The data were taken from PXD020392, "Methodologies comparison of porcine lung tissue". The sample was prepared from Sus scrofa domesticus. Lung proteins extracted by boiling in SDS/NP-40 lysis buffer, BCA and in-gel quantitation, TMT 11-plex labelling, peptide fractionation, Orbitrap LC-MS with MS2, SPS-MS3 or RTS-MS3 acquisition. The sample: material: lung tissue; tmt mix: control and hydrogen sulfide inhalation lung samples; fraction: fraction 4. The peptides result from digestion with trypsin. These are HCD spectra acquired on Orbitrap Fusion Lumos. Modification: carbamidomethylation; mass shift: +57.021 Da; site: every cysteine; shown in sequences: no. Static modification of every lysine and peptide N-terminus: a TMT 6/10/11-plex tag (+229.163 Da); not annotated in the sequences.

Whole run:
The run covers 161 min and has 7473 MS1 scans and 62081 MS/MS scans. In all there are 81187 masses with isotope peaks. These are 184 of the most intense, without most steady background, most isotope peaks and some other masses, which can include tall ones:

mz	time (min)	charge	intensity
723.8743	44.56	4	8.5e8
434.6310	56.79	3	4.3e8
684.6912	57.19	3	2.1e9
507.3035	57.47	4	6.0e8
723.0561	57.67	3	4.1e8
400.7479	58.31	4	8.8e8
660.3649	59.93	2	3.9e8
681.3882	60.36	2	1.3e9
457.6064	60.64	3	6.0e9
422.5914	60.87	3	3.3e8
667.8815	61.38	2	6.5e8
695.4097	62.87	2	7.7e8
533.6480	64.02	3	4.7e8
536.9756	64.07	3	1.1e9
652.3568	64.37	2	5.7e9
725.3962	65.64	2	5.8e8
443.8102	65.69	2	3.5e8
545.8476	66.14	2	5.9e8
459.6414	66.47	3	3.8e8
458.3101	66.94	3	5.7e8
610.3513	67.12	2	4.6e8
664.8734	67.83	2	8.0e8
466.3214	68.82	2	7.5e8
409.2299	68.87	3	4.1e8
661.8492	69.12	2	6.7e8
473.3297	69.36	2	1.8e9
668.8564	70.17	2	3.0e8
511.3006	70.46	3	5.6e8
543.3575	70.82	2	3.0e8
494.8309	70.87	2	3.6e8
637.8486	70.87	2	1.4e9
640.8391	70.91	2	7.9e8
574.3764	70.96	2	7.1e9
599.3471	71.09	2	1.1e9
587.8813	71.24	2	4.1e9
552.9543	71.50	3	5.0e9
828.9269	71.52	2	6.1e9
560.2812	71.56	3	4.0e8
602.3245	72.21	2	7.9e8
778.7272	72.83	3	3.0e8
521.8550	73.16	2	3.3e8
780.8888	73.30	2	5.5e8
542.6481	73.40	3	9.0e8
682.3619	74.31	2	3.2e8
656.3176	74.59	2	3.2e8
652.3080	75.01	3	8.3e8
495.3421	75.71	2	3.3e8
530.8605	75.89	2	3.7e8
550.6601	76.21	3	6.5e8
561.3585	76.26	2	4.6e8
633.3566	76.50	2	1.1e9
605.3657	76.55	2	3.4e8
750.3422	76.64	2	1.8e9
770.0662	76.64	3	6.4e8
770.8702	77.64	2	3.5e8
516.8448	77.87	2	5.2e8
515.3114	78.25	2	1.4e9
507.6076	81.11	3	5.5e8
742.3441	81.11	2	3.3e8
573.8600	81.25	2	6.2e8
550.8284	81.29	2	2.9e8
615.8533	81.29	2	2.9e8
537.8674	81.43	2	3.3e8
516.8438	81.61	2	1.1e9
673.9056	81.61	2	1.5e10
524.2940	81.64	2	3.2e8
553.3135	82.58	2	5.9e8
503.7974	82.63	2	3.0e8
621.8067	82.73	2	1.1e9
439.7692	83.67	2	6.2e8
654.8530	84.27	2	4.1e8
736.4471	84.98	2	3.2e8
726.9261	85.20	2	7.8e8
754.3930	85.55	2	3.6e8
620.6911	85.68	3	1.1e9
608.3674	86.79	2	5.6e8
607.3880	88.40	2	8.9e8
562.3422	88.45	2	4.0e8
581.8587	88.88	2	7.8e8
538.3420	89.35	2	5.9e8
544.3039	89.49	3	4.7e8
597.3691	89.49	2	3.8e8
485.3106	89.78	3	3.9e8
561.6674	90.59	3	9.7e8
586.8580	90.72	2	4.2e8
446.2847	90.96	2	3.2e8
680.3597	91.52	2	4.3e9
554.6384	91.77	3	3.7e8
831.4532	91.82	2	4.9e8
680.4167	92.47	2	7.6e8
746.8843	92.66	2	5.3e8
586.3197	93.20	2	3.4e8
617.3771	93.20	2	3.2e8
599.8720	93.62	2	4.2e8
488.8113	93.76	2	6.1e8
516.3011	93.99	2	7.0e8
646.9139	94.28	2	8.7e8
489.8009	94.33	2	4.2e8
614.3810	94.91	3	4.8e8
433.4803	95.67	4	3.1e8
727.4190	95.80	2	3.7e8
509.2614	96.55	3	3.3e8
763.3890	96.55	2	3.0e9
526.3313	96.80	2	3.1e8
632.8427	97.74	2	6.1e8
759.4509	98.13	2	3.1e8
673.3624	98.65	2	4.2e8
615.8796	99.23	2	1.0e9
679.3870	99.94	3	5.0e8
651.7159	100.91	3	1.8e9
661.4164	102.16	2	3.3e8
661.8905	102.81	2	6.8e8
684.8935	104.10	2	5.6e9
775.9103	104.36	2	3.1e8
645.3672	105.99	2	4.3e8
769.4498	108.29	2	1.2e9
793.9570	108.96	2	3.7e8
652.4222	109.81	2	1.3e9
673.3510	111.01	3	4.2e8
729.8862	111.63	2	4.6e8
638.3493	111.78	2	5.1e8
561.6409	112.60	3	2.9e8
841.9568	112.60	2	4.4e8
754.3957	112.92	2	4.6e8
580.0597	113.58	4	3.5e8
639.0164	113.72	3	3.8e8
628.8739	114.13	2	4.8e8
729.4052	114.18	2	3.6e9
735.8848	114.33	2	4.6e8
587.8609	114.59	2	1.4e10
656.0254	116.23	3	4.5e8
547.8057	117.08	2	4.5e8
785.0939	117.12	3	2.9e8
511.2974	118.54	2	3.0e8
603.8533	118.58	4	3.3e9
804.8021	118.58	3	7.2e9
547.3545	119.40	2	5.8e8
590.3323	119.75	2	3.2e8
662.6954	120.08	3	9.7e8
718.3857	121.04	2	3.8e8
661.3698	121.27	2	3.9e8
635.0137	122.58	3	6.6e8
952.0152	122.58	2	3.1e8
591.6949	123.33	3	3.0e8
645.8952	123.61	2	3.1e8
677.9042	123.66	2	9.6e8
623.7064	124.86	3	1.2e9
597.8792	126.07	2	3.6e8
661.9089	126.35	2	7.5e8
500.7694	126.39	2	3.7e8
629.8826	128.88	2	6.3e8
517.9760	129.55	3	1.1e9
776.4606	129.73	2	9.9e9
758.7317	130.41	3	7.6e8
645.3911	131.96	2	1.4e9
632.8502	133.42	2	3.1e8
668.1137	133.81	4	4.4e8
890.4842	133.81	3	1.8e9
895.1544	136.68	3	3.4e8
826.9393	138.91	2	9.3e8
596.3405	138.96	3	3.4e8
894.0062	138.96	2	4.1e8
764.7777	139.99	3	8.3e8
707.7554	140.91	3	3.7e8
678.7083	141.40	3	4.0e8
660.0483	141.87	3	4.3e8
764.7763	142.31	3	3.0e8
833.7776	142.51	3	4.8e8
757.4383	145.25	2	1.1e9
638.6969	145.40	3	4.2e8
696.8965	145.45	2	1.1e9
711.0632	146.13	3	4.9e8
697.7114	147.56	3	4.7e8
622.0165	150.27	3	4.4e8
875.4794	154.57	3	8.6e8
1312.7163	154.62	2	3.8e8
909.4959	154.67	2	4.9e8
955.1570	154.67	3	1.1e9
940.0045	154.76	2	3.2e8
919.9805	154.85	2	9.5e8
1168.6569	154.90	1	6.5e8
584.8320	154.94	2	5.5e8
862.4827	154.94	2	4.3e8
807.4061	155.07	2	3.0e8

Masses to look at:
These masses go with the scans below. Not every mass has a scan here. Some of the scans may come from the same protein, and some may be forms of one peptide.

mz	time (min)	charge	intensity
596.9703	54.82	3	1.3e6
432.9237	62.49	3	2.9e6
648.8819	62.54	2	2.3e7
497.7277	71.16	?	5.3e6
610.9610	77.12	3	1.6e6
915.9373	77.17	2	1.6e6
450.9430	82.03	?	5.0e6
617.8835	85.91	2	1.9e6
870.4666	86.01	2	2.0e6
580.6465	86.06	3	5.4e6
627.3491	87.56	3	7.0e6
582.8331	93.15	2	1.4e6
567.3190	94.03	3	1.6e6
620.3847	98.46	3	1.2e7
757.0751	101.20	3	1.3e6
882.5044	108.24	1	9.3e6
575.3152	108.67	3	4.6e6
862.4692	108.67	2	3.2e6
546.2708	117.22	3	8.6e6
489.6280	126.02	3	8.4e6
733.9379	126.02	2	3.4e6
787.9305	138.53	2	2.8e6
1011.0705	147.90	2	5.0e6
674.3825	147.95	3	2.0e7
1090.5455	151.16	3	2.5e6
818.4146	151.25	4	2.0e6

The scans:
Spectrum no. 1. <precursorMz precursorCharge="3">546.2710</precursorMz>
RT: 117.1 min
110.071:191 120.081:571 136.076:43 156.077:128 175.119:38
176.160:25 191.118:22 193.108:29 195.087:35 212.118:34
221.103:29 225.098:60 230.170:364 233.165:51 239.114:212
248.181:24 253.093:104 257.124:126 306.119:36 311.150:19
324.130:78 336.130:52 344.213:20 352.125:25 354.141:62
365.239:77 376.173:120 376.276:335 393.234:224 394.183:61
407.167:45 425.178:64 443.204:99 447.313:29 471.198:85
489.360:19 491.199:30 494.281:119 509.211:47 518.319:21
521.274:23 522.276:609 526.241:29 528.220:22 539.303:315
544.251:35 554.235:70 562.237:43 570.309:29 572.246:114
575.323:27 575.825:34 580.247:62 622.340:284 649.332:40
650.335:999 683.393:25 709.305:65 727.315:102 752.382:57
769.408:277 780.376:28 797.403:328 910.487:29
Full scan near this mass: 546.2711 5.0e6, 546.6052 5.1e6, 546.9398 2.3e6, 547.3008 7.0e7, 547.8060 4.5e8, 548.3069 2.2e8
Matched peaks: y1 156.077, y2 257.124, y3 394.183, y4 509.211, y5 580.247, y6 727.315, b1 393.234, b2 522.276, b3 650.335, b4 797.403, b5 910.487, y2-H2O 239.114, y3-H2O 376.173, y4-H2O 491.199, y5-H2O 562.237, y6-H2O 709.305, b4-NH3 780.376, a1 365.239, a2 494.281, a3 622.340, a4 769.408, int DH-CO 225.098, int DH 253.093, int ADH 324.130, int DHT-H2O 336.130, int DHT 354.141, int ADHT 425.178, int FADH 471.198, H immonium 110.071, F immonium 120.081, Y immonium 136.076, cleaved tag 230.170
Assignment: YEQFIFADHTH
Confidence: confident, 99%

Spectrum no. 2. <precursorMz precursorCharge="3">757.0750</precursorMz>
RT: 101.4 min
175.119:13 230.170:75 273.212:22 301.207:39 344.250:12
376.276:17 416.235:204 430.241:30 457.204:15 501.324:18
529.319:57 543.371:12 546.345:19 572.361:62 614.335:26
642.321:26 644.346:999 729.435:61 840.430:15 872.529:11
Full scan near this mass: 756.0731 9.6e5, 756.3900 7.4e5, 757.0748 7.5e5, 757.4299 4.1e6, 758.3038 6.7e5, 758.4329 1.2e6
Matched peaks: y1 376.276, b4 614.335, b6 840.430, cleaved tag 230.170
Assignment: SPAEPEVNEVQQNELK
Confidence: tentative, 60%
Competing matches: ADLERQNQENQVLLDVR - doubtful, 20%; anything else - doubtful, 20%

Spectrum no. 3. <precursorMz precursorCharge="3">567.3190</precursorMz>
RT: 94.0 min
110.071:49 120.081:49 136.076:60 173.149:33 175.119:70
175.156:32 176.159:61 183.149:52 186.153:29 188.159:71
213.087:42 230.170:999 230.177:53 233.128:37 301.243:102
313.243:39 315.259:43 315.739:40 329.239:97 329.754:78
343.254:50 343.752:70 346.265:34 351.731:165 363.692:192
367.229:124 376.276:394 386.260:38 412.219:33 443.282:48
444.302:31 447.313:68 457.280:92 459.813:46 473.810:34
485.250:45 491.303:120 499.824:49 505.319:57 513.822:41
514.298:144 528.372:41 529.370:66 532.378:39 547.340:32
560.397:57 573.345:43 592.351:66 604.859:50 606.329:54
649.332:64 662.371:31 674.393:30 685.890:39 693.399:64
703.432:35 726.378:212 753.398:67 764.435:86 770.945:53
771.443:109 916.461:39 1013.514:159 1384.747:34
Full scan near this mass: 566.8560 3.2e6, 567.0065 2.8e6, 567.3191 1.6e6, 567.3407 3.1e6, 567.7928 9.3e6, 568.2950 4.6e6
Matched peaks: y1 376.276, y2 505.319, y3 592.351, y4 693.399, y5 764.435, b1 367.229, b2 514.298, b4 726.378, b4 2+ 363.692, b5 2+ 412.219, H immonium 110.071, F immonium 120.081, cleaved tag 230.170
Assignment: HFPDPIATSEK
Confidence: confident, 99%

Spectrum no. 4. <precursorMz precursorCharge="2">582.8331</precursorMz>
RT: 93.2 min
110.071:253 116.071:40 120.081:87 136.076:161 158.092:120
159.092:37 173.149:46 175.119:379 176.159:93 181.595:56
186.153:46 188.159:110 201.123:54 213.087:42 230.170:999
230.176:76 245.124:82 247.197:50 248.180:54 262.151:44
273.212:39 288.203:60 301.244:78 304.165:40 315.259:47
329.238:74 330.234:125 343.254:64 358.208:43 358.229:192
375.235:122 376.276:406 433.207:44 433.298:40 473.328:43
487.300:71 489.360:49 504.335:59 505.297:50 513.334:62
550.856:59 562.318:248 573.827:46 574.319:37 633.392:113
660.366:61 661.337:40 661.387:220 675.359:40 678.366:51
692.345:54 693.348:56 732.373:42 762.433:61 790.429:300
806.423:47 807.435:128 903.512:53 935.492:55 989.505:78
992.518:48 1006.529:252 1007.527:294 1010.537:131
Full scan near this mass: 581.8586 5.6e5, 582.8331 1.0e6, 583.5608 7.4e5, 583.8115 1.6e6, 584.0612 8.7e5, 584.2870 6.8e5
Matched peaks: y1 175.119, y2 262.151, y3 375.235, y6 660.366, y7 807.435, b1 358.229, b2 505.297, b3 562.318, b4 661.387, b5 790.429, b6 903.512, y1-NH3 158.092, y2-NH3 245.124, y3-NH3 358.208, a1 330.234, a4 633.392, a5 762.433, p-H2O 2+ 573.827, p-NH3 2+ 574.319, int FGV 304.165, int FGVE 433.207, F immonium 120.081, cleaved tag 230.170
Assignment: QFGVELSR
Confidence: confident, 99%

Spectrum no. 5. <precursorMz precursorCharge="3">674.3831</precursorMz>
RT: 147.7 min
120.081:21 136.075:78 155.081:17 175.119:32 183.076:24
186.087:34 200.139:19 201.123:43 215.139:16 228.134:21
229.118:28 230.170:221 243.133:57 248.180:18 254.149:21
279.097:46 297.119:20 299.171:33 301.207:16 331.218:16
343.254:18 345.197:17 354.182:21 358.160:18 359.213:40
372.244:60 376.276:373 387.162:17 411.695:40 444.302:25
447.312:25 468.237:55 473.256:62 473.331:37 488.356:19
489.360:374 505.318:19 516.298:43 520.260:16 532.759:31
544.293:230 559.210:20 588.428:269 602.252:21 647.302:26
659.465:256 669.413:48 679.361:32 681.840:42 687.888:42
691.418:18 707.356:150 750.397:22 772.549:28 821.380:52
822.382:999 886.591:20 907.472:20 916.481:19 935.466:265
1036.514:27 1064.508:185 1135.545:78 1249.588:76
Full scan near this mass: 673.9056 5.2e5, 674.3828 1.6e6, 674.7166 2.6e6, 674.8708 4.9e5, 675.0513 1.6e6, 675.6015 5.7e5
Matched peaks: y1 376.276, y2 489.360, y3 588.428, y4 659.465, y5 772.549, y6 886.591, b1 359.213, b2 473.256, b3 544.293, b4 707.356, b5 822.382, b6 935.466, b7 1064.508, b8 1135.545, b9 1249.588, a1 331.218, a3 516.298, a4 679.361, a6 907.472, a7 1036.514, int NA 186.087, int NL-CO 200.139, int DL-CO 201.123, int LE-CO 215.139, int NL 228.134, int DL 229.118, int LE 243.133, int YD 279.097, int ANL 299.171, int DLE 358.160, Y immonium 136.075, cleaved tag 230.170
Assignment: ENAYDLEANLAVLK
Confidence: confident, 99%

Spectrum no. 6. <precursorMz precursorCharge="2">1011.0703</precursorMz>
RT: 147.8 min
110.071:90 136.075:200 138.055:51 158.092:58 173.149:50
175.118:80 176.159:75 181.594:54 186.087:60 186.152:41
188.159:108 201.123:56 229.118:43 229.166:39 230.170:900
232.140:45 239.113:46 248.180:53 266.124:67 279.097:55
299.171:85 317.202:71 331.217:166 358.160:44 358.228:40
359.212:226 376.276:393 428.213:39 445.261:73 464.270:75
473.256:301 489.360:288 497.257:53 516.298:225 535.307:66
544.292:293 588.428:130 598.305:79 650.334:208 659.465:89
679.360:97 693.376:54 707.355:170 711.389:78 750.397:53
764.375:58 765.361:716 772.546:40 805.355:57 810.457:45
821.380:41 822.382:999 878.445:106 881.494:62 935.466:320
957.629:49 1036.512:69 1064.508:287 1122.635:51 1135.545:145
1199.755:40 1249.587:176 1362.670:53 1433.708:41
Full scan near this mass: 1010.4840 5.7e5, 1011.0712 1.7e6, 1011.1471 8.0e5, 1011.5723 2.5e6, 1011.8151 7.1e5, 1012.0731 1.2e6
Same neutral mass as scan 5, at another charge and at about the same time. Recurring here: that scan's b7, b8, b9, y1, y2, y3, y4 and y5.
Matched peaks: y1 376.276, y2 489.360, y3 588.428, y4 659.465, y5 772.546, y7 957.629, y9 1199.755, b1 359.212, b2 473.256, b3 544.292, b4 707.355, b5 822.382, b6 935.466, b7 1064.508, b8 1135.545, b9 1249.587, b10 1362.670, b11 1433.708, b5-NH3 805.355, a1 331.217, a2 445.261, a3 516.298, a4 679.360, a7 1036.512, int NA-CO 158.092, int NA 186.087, int DL-CO 201.123, int DL 229.118, int YD 279.097, int ANL 299.171, int DLE 358.160, int LEAN 428.213, Y immonium 136.075, cleaved tag 230.170
Assignment: ENAYDLEANLAVLK
Confidence: confident, 99%

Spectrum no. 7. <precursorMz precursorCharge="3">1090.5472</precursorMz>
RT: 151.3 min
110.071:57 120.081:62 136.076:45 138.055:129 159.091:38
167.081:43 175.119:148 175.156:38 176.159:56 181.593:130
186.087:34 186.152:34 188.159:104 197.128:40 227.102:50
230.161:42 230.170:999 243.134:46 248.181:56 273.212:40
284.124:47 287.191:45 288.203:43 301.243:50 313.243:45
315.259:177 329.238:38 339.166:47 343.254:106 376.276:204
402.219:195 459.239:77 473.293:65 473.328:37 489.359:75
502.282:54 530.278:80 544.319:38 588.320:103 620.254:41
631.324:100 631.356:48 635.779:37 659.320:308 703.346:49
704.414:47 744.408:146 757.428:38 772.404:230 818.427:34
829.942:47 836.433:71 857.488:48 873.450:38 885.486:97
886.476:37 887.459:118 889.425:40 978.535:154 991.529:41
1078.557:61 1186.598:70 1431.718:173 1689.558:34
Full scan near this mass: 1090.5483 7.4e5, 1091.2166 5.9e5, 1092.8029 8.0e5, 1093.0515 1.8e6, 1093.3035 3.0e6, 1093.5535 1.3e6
Matched peaks: y1 175.119, y2 288.203, y5 544.319, y6 631.356, y9 978.535, b1 287.191, b2 402.219, b3 459.239, b4 530.278, b5 659.320, b6 772.404, b7 885.486, b9 1186.598, b11 2+ 829.942, b12 2+ 887.459, y14-CH4SO 1431.718, a4 502.282, a5 631.324, a6 744.408, a7 857.488, int DKD 588.320, int DKDD 703.346, F immonium 120.081, W immonium 159.091, cleaved tag 230.170
Assignment: GDGAELIWDKDDPSAM(ox)DFVTSAANLR as its M+1 isotope
Confidence: fairly confident, 85%
Competing matches: GDGAELIWDKDDP(ox)SAMDFVTSAANLR as its M+1 isotope - doubtful, 15%

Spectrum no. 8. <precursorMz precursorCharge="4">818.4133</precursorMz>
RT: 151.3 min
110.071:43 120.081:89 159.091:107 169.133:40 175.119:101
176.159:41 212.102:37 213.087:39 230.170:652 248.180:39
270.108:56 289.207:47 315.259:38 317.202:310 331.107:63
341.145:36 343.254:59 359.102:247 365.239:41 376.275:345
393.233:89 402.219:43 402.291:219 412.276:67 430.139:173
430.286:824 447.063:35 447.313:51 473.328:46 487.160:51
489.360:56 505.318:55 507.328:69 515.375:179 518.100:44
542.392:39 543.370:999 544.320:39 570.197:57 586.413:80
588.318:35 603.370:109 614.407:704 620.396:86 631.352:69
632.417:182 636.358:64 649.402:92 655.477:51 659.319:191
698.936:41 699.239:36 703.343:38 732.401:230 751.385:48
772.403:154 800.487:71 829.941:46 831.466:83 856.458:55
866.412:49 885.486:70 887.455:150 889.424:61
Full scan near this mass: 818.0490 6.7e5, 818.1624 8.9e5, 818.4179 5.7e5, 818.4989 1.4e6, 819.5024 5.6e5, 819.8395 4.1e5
Matched peaks: y1 175.119, y5 544.320, y6 631.352, y7 732.401, y8 831.466, b2 402.219, b5 659.319, b6 772.403, b7 885.486, b11 2+ 829.941, b12 2+ 887.455, F immonium 120.081, W immonium 159.091, cleaved tag 230.170
Assignment: GDGAELIWDKDDPSAM(ox)DFVTSAANLR as its M+2 isotope
Confidence: leaning, 80%
Competing matches: GDGAELIWDKDDP(ox)SAMDFVTSAANLR as its M+2 isotope - doubtful, 10%

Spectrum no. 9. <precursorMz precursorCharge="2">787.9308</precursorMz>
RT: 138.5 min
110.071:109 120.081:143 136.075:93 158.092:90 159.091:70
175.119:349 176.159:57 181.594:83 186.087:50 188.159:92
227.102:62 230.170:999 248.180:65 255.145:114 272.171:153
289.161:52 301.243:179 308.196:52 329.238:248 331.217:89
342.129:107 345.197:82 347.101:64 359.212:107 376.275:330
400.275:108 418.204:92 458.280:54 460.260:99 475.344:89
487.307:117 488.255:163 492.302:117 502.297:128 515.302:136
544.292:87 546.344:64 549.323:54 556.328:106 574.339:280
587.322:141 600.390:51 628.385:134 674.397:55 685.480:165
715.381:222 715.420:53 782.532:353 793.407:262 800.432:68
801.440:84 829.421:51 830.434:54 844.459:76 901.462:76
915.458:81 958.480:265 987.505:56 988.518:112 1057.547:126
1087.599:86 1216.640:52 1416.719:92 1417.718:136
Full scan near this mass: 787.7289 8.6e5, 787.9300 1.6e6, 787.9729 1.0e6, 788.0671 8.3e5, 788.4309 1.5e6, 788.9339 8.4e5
Matched peaks: y1 175.119, y2 272.171, y6 674.397, y9 1087.599, y10 1216.640, b1 359.212, b2 488.255, b3 587.322, b4 715.381, b5 901.462, b6 958.480, b7 1057.547, y1-NH3 158.092, y2-NH3 255.145, a1 331.217, a2 460.260, F immonium 120.081, W immonium 159.091, cleaved tag 230.170
Assignment: EEVQWGVFVPR
Confidence: confident, 99%

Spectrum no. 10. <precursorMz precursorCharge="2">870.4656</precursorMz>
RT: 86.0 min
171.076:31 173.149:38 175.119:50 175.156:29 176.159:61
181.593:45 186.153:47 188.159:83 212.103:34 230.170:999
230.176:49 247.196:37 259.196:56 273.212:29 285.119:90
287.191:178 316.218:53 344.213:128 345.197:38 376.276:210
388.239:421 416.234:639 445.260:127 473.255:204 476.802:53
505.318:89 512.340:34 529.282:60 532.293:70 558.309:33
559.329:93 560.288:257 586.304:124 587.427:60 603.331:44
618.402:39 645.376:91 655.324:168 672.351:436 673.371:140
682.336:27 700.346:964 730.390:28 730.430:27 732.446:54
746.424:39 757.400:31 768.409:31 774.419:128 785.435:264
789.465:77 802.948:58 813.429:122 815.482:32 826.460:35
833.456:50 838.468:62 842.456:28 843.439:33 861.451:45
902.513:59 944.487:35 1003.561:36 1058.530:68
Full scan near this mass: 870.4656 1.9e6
Matched peaks: y1 376.276, y2 505.318, y3 618.402, y4 732.446, b1 344.213, b2 473.255, b3 560.288, b4 673.371, b5 774.419, b6 861.451, y5-CH4SO 815.482, y6-CH4SO 902.513, y7-CH4SO 1003.561, b5-NH3 757.400, b6-H2O 843.439, b7-CH4SO 944.487, b8-CH4SO 1058.530, a1 316.218, a2 445.260, a3 532.293, a4 645.376, a5 746.424, a6 833.456, p-CH4SO 2+ 838.468, cleaved tag 230.170
Assignment: NESLTSM(ox)NLEK
Confidence: confident, 99%

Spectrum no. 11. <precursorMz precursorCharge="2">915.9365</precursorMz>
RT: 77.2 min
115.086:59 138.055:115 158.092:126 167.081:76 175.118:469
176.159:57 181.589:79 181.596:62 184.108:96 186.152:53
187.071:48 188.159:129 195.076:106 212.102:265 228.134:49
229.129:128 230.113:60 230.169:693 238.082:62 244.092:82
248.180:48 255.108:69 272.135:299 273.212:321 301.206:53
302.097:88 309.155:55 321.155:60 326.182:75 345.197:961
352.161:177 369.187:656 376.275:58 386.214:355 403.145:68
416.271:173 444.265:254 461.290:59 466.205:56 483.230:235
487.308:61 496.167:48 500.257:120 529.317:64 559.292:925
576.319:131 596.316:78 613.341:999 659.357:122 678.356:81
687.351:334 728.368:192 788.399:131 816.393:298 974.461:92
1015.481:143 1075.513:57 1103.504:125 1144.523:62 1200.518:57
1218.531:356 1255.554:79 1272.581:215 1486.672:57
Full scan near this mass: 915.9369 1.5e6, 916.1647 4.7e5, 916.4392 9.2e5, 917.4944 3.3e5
Matched peaks: y1 175.118, y3 386.214, y4 500.257, y5 613.341, y6 728.368, y9 1015.481, y10 1144.523, y11 1272.581, y13 1486.672, b1 345.197, b2 444.265, b3 559.292, b4 687.351, b5 816.393, b7 974.461, b8 1103.504, b9 1218.531, y1-NH3 158.092, y2-NH3 272.135, y3-NH3 369.187, y4-NH3 483.230, y5-NH3 596.316, y11-NH3 1255.554, b9-H2O 1200.518, a2 416.271, a4 659.357, a5 788.399, a8 1075.513, int NP-CO 184.108, int GE 187.071, int NP 212.102, int LN 228.134, int DQ 244.092, int GED 302.097, int TGED 403.145, cleaved tag 230.169
Assignment: DVDQETGEDLNPNR
Confidence: confident, 99%

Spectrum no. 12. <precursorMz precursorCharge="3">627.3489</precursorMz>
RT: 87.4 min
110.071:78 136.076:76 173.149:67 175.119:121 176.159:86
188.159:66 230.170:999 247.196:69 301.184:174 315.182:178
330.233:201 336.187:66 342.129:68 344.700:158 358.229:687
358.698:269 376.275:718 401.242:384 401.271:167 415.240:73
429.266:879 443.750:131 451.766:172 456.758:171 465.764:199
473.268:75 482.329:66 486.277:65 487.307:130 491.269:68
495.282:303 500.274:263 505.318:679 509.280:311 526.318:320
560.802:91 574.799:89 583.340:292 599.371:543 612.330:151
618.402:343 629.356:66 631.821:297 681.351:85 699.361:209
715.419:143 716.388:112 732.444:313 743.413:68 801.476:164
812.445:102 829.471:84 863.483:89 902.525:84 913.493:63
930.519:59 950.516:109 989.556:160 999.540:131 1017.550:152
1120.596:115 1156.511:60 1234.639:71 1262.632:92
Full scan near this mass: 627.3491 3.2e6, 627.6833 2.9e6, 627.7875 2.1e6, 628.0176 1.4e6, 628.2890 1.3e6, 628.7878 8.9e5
Compared with scan 10, the neutral mass is about 140.11 Da heavier. Recurring here: scan 10's y1, y2, y3 and y4.
Matched peaks: y1 376.275, y2 505.318, y3 618.402, y4 732.444, y5 863.483, y6 950.516, b3 629.356, b3 2+ 315.182, b4 716.388, b4 2+ 358.698, b5 829.471, b5 2+ 415.240, b6 930.519, b6 2+ 465.764, b7 1017.550, b7 2+ 509.280, b8 2+ 574.799, b9 1262.632, b9 2+ 631.821, y2-H2O 487.307, y4-NH3 715.419, b3-NH3 612.330, b4-NH3 699.361, b5-NH3 812.445, b6-NH3 913.493, b6-H2O 2+ 456.758, b7-H2O 999.540, b7-H2O 2+ 500.274, a5 801.476, a6 902.525, a7 989.556, a9 1234.639, cleaved tag 230.170
Assignment: RNESLTSMNLEK
Confidence: confident, 99%

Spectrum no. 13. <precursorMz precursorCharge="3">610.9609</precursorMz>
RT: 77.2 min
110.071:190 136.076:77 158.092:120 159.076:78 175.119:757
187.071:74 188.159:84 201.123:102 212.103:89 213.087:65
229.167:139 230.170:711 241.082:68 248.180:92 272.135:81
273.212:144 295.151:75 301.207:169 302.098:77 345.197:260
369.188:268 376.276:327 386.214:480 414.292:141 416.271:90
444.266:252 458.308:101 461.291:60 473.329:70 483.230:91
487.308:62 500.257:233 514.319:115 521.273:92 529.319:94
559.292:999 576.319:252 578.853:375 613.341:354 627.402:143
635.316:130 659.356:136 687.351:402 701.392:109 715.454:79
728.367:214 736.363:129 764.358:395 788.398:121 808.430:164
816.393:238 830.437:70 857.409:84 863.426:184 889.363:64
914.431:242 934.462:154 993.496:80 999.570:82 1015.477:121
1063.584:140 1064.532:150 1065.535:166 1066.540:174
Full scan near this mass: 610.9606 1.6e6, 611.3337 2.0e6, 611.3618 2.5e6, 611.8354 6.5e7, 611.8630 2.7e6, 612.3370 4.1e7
The same neutral mass as scan 11, at another charge and at about the same time. The peaks in common include scan 11's b4, b5, y1, y3, y4, y5, y6 and y9.
Matched peaks: y1 175.119, y3 386.214, y4 500.257, y5 613.341, y6 728.367, y7 857.409, y8 914.431, y9 1015.477, b1 345.197, b2 444.266, b3 559.292, b4 687.351, b5 816.393, y1-NH3 158.092, y2-NH3 272.135, y3-NH3 369.188, y4-NH3 483.230, a2 416.271, a4 659.356, a5 788.398, int TG 159.076, int GE 187.071, int NP 212.103, int GED 302.098, cleaved tag 230.170
Assignment: DVDQETGEDLNPNR
Confidence: confident, 99%

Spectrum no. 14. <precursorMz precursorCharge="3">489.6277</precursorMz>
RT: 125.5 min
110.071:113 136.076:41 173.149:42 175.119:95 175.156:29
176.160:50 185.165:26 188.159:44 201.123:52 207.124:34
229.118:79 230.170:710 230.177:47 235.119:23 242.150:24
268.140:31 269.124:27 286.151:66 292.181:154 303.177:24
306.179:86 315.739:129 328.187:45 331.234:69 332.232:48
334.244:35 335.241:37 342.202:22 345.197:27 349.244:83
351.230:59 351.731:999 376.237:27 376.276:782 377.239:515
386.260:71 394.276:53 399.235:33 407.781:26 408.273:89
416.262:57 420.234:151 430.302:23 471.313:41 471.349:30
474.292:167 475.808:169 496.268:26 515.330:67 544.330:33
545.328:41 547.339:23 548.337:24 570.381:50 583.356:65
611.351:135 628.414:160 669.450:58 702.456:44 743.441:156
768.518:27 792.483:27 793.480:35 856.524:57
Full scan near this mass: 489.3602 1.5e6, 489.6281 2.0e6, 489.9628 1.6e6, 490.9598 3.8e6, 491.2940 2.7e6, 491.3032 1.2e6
Matched peaks: y1 175.119, y2 303.177, y3 416.262, y4 515.330, y5 628.414, y6 743.441, y7 856.524, b1 377.239, b2 474.292, b3 611.351, b3 2+ 306.179, b5 2+ 420.234, y2-NH3 286.151, y3-NH3 399.235, a1 349.244, a3 583.356, int DLV 328.187, int IDL 342.202, H immonium 110.071, cleaved tag 230.170
Assignment: FPHIDLVIQR
Confidence: confident, 99%

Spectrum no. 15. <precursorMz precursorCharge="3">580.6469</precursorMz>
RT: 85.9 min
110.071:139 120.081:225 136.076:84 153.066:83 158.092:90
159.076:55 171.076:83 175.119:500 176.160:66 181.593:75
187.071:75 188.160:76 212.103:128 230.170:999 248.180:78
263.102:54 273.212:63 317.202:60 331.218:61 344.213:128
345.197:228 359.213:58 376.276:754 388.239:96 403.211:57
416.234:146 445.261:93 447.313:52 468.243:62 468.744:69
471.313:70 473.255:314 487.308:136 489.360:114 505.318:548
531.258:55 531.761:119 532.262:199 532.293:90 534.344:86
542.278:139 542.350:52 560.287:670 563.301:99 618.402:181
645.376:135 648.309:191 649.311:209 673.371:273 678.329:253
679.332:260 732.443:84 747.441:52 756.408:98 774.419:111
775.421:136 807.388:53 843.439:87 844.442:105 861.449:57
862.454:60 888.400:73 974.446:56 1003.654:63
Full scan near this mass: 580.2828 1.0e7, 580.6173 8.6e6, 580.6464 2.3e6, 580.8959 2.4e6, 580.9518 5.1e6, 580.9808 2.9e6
The same neutral mass as scan 10, at another charge and at about the same time. The peaks in common include that scan's b3, b4, b5, b6, y1, y2, y3 and y4.
Matched peaks: y1 376.276, y2 505.318, y3 618.402, y4 732.443, b1 344.213, b2 473.255, b3 560.287, b4 673.371, b5 774.419, b6 861.449, y2-H2O 487.308, y5-NH3 862.454, b3-H2O 542.278, b5-H2O 756.408, b6-H2O 843.439, a2 445.261, a3 532.293, a4 645.376, cleaved tag 230.170
Assignment: NESLTSM(ox)NLEK
Confidence: confident, 99%

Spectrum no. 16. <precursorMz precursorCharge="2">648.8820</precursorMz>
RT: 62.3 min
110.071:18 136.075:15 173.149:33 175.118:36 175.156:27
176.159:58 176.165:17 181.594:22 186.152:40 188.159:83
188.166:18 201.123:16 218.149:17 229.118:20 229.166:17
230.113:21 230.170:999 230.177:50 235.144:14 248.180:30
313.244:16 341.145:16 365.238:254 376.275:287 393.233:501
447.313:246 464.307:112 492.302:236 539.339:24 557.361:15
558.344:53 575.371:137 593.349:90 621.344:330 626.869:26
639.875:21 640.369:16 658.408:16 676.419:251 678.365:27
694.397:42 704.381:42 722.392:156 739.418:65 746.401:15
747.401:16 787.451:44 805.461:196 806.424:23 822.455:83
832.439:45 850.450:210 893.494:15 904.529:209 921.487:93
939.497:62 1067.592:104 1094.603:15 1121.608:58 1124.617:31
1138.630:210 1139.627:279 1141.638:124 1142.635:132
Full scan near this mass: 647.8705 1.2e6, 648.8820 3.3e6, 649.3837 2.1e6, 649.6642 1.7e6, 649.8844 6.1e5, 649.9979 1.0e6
Matched peaks: y1 376.275, y2 447.313, y3 575.371, y4 676.419, y5 805.461, y6 904.529, b1 393.233, b2 492.302, b3 621.344, b4 722.392, b5 850.450, b6 921.487, y3-H2O 557.361, y3-NH3 558.344, y4-H2O 658.408, y5-H2O 787.451, b4-H2O 704.381, b5-H2O 832.439, a1 365.238, a2 464.307, a3 593.349, a4 694.397, a5 822.455, a6 893.494, p-H2O 2+ 639.875, p-NH3 2+ 640.369, int VE-CO 201.123, int VE 229.118, int TQ 230.113, Y immonium 136.075, cleaved tag 230.170
Assignment: YVETQAK
Confidence: confident, 99%

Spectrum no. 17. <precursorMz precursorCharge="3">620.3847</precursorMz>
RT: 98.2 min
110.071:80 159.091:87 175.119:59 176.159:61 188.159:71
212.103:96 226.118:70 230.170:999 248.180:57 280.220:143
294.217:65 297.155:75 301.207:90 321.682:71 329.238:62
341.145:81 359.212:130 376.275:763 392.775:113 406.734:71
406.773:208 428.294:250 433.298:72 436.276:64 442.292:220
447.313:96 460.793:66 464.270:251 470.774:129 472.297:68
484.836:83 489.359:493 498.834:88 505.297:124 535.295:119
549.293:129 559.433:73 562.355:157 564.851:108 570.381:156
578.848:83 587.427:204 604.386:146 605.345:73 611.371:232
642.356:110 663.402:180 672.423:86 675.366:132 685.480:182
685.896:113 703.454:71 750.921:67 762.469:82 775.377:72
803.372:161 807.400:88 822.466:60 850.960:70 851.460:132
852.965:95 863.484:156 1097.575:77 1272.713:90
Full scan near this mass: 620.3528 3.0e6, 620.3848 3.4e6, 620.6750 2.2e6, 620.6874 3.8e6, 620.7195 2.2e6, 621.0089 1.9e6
Matched peaks: y1 376.275, y2 489.359, y3 604.386, y4 703.454, y5 863.484, y9 1272.713, b1 587.427, b1 2+ 294.217, b3 2+ 406.773, b4 2+ 442.292, b5 2+ 498.834, b6 2+ 578.848, b8 2+ 685.896, a1 559.433, int PQA 297.155, cleaved tag 230.170
Assignment: KPQAICVDIK
Confidence: confident, 99%

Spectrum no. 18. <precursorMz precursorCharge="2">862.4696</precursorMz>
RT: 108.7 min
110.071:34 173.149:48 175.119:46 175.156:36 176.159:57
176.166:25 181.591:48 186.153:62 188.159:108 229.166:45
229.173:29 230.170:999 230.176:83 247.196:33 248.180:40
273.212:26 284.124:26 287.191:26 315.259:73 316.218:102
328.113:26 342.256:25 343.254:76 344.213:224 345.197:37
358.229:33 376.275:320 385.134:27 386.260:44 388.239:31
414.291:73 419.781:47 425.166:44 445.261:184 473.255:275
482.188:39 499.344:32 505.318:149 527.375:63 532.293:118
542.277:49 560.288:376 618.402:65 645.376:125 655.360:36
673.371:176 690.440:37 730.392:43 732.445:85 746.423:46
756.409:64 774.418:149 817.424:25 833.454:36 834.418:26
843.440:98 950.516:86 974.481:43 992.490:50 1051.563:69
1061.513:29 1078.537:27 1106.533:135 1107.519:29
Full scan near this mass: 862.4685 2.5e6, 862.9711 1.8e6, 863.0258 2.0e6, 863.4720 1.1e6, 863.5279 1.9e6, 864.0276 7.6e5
Against scan 10, this peptide measures about 15.99 Da lighter. Shared peaks include that scan's b2, b3, b4, b5, y1, y2, y3 and y4.
Matched peaks: y1 376.275, y2 505.318, y3 618.402, y4 732.445, y6 950.516, y7 1051.563, b1 344.213, b2 473.255, b3 560.288, b4 673.371, b5 774.418, b7 992.490, b8 1106.533, b3-H2O 542.277, b4-H2O 655.360, b5-H2O 756.409, b6-H2O 843.440, b7-H2O 974.481, a1 316.218, a2 445.261, a3 532.293, a4 645.376, a5 746.423, a8 1078.537, cleaved tag 230.170
Assignment: NESLTSMNLEK
Confidence: confident, 99%

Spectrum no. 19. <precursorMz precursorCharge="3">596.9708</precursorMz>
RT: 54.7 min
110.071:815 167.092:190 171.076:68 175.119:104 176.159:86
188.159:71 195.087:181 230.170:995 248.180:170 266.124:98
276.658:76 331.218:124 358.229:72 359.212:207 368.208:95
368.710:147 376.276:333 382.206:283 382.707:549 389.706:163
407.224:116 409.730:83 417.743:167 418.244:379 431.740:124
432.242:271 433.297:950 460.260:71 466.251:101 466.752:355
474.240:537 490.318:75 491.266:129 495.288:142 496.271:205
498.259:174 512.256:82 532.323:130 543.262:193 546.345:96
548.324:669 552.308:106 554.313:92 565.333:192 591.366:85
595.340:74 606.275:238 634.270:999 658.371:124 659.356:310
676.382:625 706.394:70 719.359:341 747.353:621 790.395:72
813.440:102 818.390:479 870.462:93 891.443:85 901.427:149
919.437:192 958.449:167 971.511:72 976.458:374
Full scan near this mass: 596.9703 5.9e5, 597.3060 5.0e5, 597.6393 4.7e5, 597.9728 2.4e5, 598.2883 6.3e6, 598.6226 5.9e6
Matched peaks: y1 376.276, y2 433.297, y3 548.324, y4 676.382, y5 813.440, y5 2+ 407.224, y6 870.462, y7 971.511, b1 359.212, b2 474.240, b3 634.270, b4 747.353, b5 818.390, b6 919.437, b7 976.458, y4-H2O 658.371, y4-NH3 659.356, b6-H2O 901.427, b7-H2O 958.449, a1 331.218, a3 606.275, a4 719.359, a5 790.395, a6 891.443, int GH-CO 167.092, int GH 195.087, int HQ 266.124, H immonium 110.071, cleaved tag 230.170
Assignment: EDCIATGHQDGK
Confidence: confident, 99%

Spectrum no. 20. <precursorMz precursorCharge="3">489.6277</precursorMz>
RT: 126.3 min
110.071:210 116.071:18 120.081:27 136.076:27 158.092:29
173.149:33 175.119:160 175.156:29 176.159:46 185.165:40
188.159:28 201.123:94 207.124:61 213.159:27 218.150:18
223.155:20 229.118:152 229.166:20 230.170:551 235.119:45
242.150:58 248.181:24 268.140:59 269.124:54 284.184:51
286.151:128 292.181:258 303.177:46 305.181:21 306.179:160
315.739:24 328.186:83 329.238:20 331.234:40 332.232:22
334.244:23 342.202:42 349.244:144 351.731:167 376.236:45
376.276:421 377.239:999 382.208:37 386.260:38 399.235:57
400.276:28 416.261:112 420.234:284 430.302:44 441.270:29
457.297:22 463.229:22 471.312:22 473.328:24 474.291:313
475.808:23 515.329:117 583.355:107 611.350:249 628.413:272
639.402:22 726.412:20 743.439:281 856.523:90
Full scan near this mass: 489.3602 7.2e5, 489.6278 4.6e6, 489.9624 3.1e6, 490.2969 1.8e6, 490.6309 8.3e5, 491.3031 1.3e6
Same precursor as scan 14. Shared peaks include scan 14's b5 2+, y1, y2, y3, y4, y5, y6 and y7.
Matched peaks: y1 175.119, y2 303.177, y3 416.261, y4 515.329, y5 628.413, y6 743.439, y7 856.523, b1 377.239, b2 474.291, b3 611.350, b3 2+ 306.179, b5 2+ 420.234, y1-NH3 158.092, y2-NH3 286.151, y3-NH3 399.235, y6-NH3 726.412, a1 349.244, a3 583.355, int LV-CO 185.165, int ID-CO 201.123, int PH-CO 207.124, int LV 213.159, int ID 229.118, int PH 235.119, int IQ 242.150, int DLV 328.186, int IDL 342.202, int IDLV 441.270, int PHID 463.229, H immonium 110.071, F immonium 120.081, cleaved tag 230.170
Assignment: FPHIDLVIQR
Confidence: confident, 99%

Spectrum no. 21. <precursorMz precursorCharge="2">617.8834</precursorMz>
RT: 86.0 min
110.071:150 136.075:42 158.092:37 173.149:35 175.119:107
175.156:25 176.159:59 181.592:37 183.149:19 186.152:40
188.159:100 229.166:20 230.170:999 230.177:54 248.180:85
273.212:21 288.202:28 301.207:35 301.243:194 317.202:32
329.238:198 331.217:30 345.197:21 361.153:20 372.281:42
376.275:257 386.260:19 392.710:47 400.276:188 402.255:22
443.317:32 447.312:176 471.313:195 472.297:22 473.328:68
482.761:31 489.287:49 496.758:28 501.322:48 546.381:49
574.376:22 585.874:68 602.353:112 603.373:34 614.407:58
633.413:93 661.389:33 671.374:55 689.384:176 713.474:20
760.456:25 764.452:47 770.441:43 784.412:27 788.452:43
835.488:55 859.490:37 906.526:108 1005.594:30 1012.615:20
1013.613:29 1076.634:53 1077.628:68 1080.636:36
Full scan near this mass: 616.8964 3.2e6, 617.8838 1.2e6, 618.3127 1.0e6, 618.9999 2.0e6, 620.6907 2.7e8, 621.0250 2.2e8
Matched peaks: y1 376.275, y2 447.312, y3 546.381, y4 633.413, y5 764.452, y6 835.488, y7 906.526, b1 329.238, b2 400.276, b3 471.313, b4 602.353, b5 689.384, b6 788.452, b7 859.490, b5-H2O 671.374, b6-H2O 770.441, a1 301.243, a2 372.281, a3 443.317, a5 661.389, a6 760.456, int AAMS 361.153, cleaved tag 230.170
Assignment: VAAMSVAK
Confidence: confident, 99%

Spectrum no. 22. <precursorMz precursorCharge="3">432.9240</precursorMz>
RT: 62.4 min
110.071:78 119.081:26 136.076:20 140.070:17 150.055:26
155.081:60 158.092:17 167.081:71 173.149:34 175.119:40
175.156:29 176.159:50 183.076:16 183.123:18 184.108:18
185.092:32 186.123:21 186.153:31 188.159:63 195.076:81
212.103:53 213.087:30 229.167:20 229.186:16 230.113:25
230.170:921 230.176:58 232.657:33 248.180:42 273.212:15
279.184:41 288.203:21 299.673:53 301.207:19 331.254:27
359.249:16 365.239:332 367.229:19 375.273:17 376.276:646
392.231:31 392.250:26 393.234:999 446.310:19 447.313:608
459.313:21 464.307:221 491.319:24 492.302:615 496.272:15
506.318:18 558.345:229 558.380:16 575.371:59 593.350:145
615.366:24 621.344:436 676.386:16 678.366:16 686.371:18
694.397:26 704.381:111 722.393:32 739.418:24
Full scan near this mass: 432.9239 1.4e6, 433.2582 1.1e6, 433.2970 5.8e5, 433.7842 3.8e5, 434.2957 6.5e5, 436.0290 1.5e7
Same neutral mass as scan 16, at another charge and at about the same time. Shared peaks include scan 16's b1, b2, b3, b4, y1, y2 and y3.
Matched peaks: y1 376.276, y2 447.313, y3 575.371, b1 393.234, b2 492.302, b3 621.344, b4 722.393, y1-NH3 359.249, y3-NH3 558.345, b4-H2O 704.381, a1 365.239, a2 464.307, a3 593.350, a4 694.397, int TQ-H2O 212.103, int TQ 230.113, Y immonium 136.076, cleaved tag 230.170
Assignment: YVETQAK
Confidence: confident, 99%

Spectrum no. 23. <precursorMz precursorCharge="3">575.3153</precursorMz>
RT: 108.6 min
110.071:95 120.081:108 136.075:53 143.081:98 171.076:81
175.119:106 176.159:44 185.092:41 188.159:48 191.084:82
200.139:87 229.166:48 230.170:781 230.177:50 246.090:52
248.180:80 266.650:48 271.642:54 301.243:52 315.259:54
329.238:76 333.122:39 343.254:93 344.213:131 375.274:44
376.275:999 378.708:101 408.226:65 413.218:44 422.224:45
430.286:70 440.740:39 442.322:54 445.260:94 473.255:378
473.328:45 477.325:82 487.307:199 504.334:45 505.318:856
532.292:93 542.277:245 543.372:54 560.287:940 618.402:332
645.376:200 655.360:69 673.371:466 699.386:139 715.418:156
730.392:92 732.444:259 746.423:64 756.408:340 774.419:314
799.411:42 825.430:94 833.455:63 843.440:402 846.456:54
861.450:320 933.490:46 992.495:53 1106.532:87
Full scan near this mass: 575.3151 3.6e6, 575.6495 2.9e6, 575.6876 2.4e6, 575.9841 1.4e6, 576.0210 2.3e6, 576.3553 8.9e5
Same neutral mass as scan 18, at another charge and at about the same time. Recurring here: that scan's b4, b5, b7, b8, y1, y2, y3 and y4.
Matched peaks: y1 376.275, y2 505.318, y3 618.402, y4 732.444, b1 344.213, b2 473.255, b3 560.287, b4 673.371, b5 774.419, b6 861.450, b7 992.495, b8 1106.532, y2-H2O 487.307, y4-NH3 715.418, y5-NH3 846.456, y6-NH3 933.490, b3-H2O 542.277, b4-H2O 655.360, b5-H2O 756.408, b6-H2O 843.440, a2 445.260, a3 532.292, a4 645.376, a5 746.423, a6 833.455, int MN 246.090, int SMN 333.122, cleaved tag 230.170
Assignment: NESLTSMNLEK
Confidence: confident, 99%

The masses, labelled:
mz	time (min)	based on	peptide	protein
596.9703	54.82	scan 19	EDCIATGHQDGK	WDR75
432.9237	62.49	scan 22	YVETQAK	EIF3K
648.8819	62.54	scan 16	YVETQAK	EIF3K
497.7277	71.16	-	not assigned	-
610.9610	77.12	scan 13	DVDQETGEDLNPNR	DHX8
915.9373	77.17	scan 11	DVDQETGEDLNPNR	DHX8
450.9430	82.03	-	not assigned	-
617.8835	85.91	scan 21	VAAMSVAK	DHX8
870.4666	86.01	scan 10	NESLTSM(ox)NLEK	FAM162A
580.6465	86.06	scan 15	NESLTSM(ox)NLEK	FAM162A
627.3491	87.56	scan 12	RNESLTSMNLEK	FAM162A
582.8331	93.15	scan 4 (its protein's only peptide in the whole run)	QFGVELSR	Unconventional myosin-IXa (A0A8D1UIX7) (rests on one peptide)
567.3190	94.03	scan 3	HFPDPIATSEK	Niban 1/2/3 domain-containing protein (A0A8D0MTK6)
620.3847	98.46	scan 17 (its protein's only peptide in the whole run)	KPQAICVDIK	NKL (rests on one peptide)
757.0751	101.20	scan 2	SPAEPEVNEVQQNELK (uncertain)	INPP5F, if the peptide is right
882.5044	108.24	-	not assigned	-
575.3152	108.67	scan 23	NESLTSMNLEK	FAM162A
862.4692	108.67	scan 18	NESLTSMNLEK	FAM162A
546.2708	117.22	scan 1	YEQFIFADHTH	Niban 1/2/3 domain-containing protein (A0A8D0MTK6)
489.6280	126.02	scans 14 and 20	FPHIDLVIQR	Niban 1/2/3 domain-containing protein (A0A8D0MTK6)
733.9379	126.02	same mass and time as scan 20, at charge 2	FPHIDLVIQR	Niban 1/2/3 domain-containing protein (A0A8D0MTK6)
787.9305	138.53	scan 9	EEVQWGVFVPR	WDR75
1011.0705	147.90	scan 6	ENAYDLEANLAVLK	EIF3K
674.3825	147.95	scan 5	ENAYDLEANLAVLK	EIF3K
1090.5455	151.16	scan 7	GDGAELIWDKDDPSAM(ox)DFVTSAANLR as its M+1 isotope (site uncertain)	SUMO-activating enzyme subunit 2 (A0A8D2BIX1)
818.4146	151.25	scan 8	GDGAELIWDKDDPSAM(ox)DFVTSAANLR as its M+2 isotope (site uncertain)	SUMO-activating enzyme subunit 2 (A0A8D2BIX1)

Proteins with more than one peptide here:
- Scans 1, 3, 14 and 20: 3 peptides of Niban 1/2/3 domain-containing protein (A0A8D0MTK6). These scans cover residues 139-149, 429-438 and 523-533 of its 934 residues.
- Scans 5, 6, 16 and 22: 2 peptides of Eukaryotic translation initiation factor 3 subunit K (EIF3K, A0A8D1GBI6). These scans cover residues 32-52 of its 337 residues.
- Scans 9 and 19: 2 peptides of WD repeat-containing protein 75 (WDR75, A0A8D1RUJ8). These scans cover residues 215-226 and 627-637 of its 831 residues.
- Scans 10, 12, 15, 18 and 23: 2 peptides of Protein FAM162A (FAM162A, A0A8D1MEG5). These scans cover residues 131-142 of its 157 residues.
- Scans 11, 13 and 21: 2 peptides of ATP-dependent RNA helicase DHX8 (DHX8, A0A0B8RVY2). These scans cover residues 329-342 and 613-620 of its 1212 residues.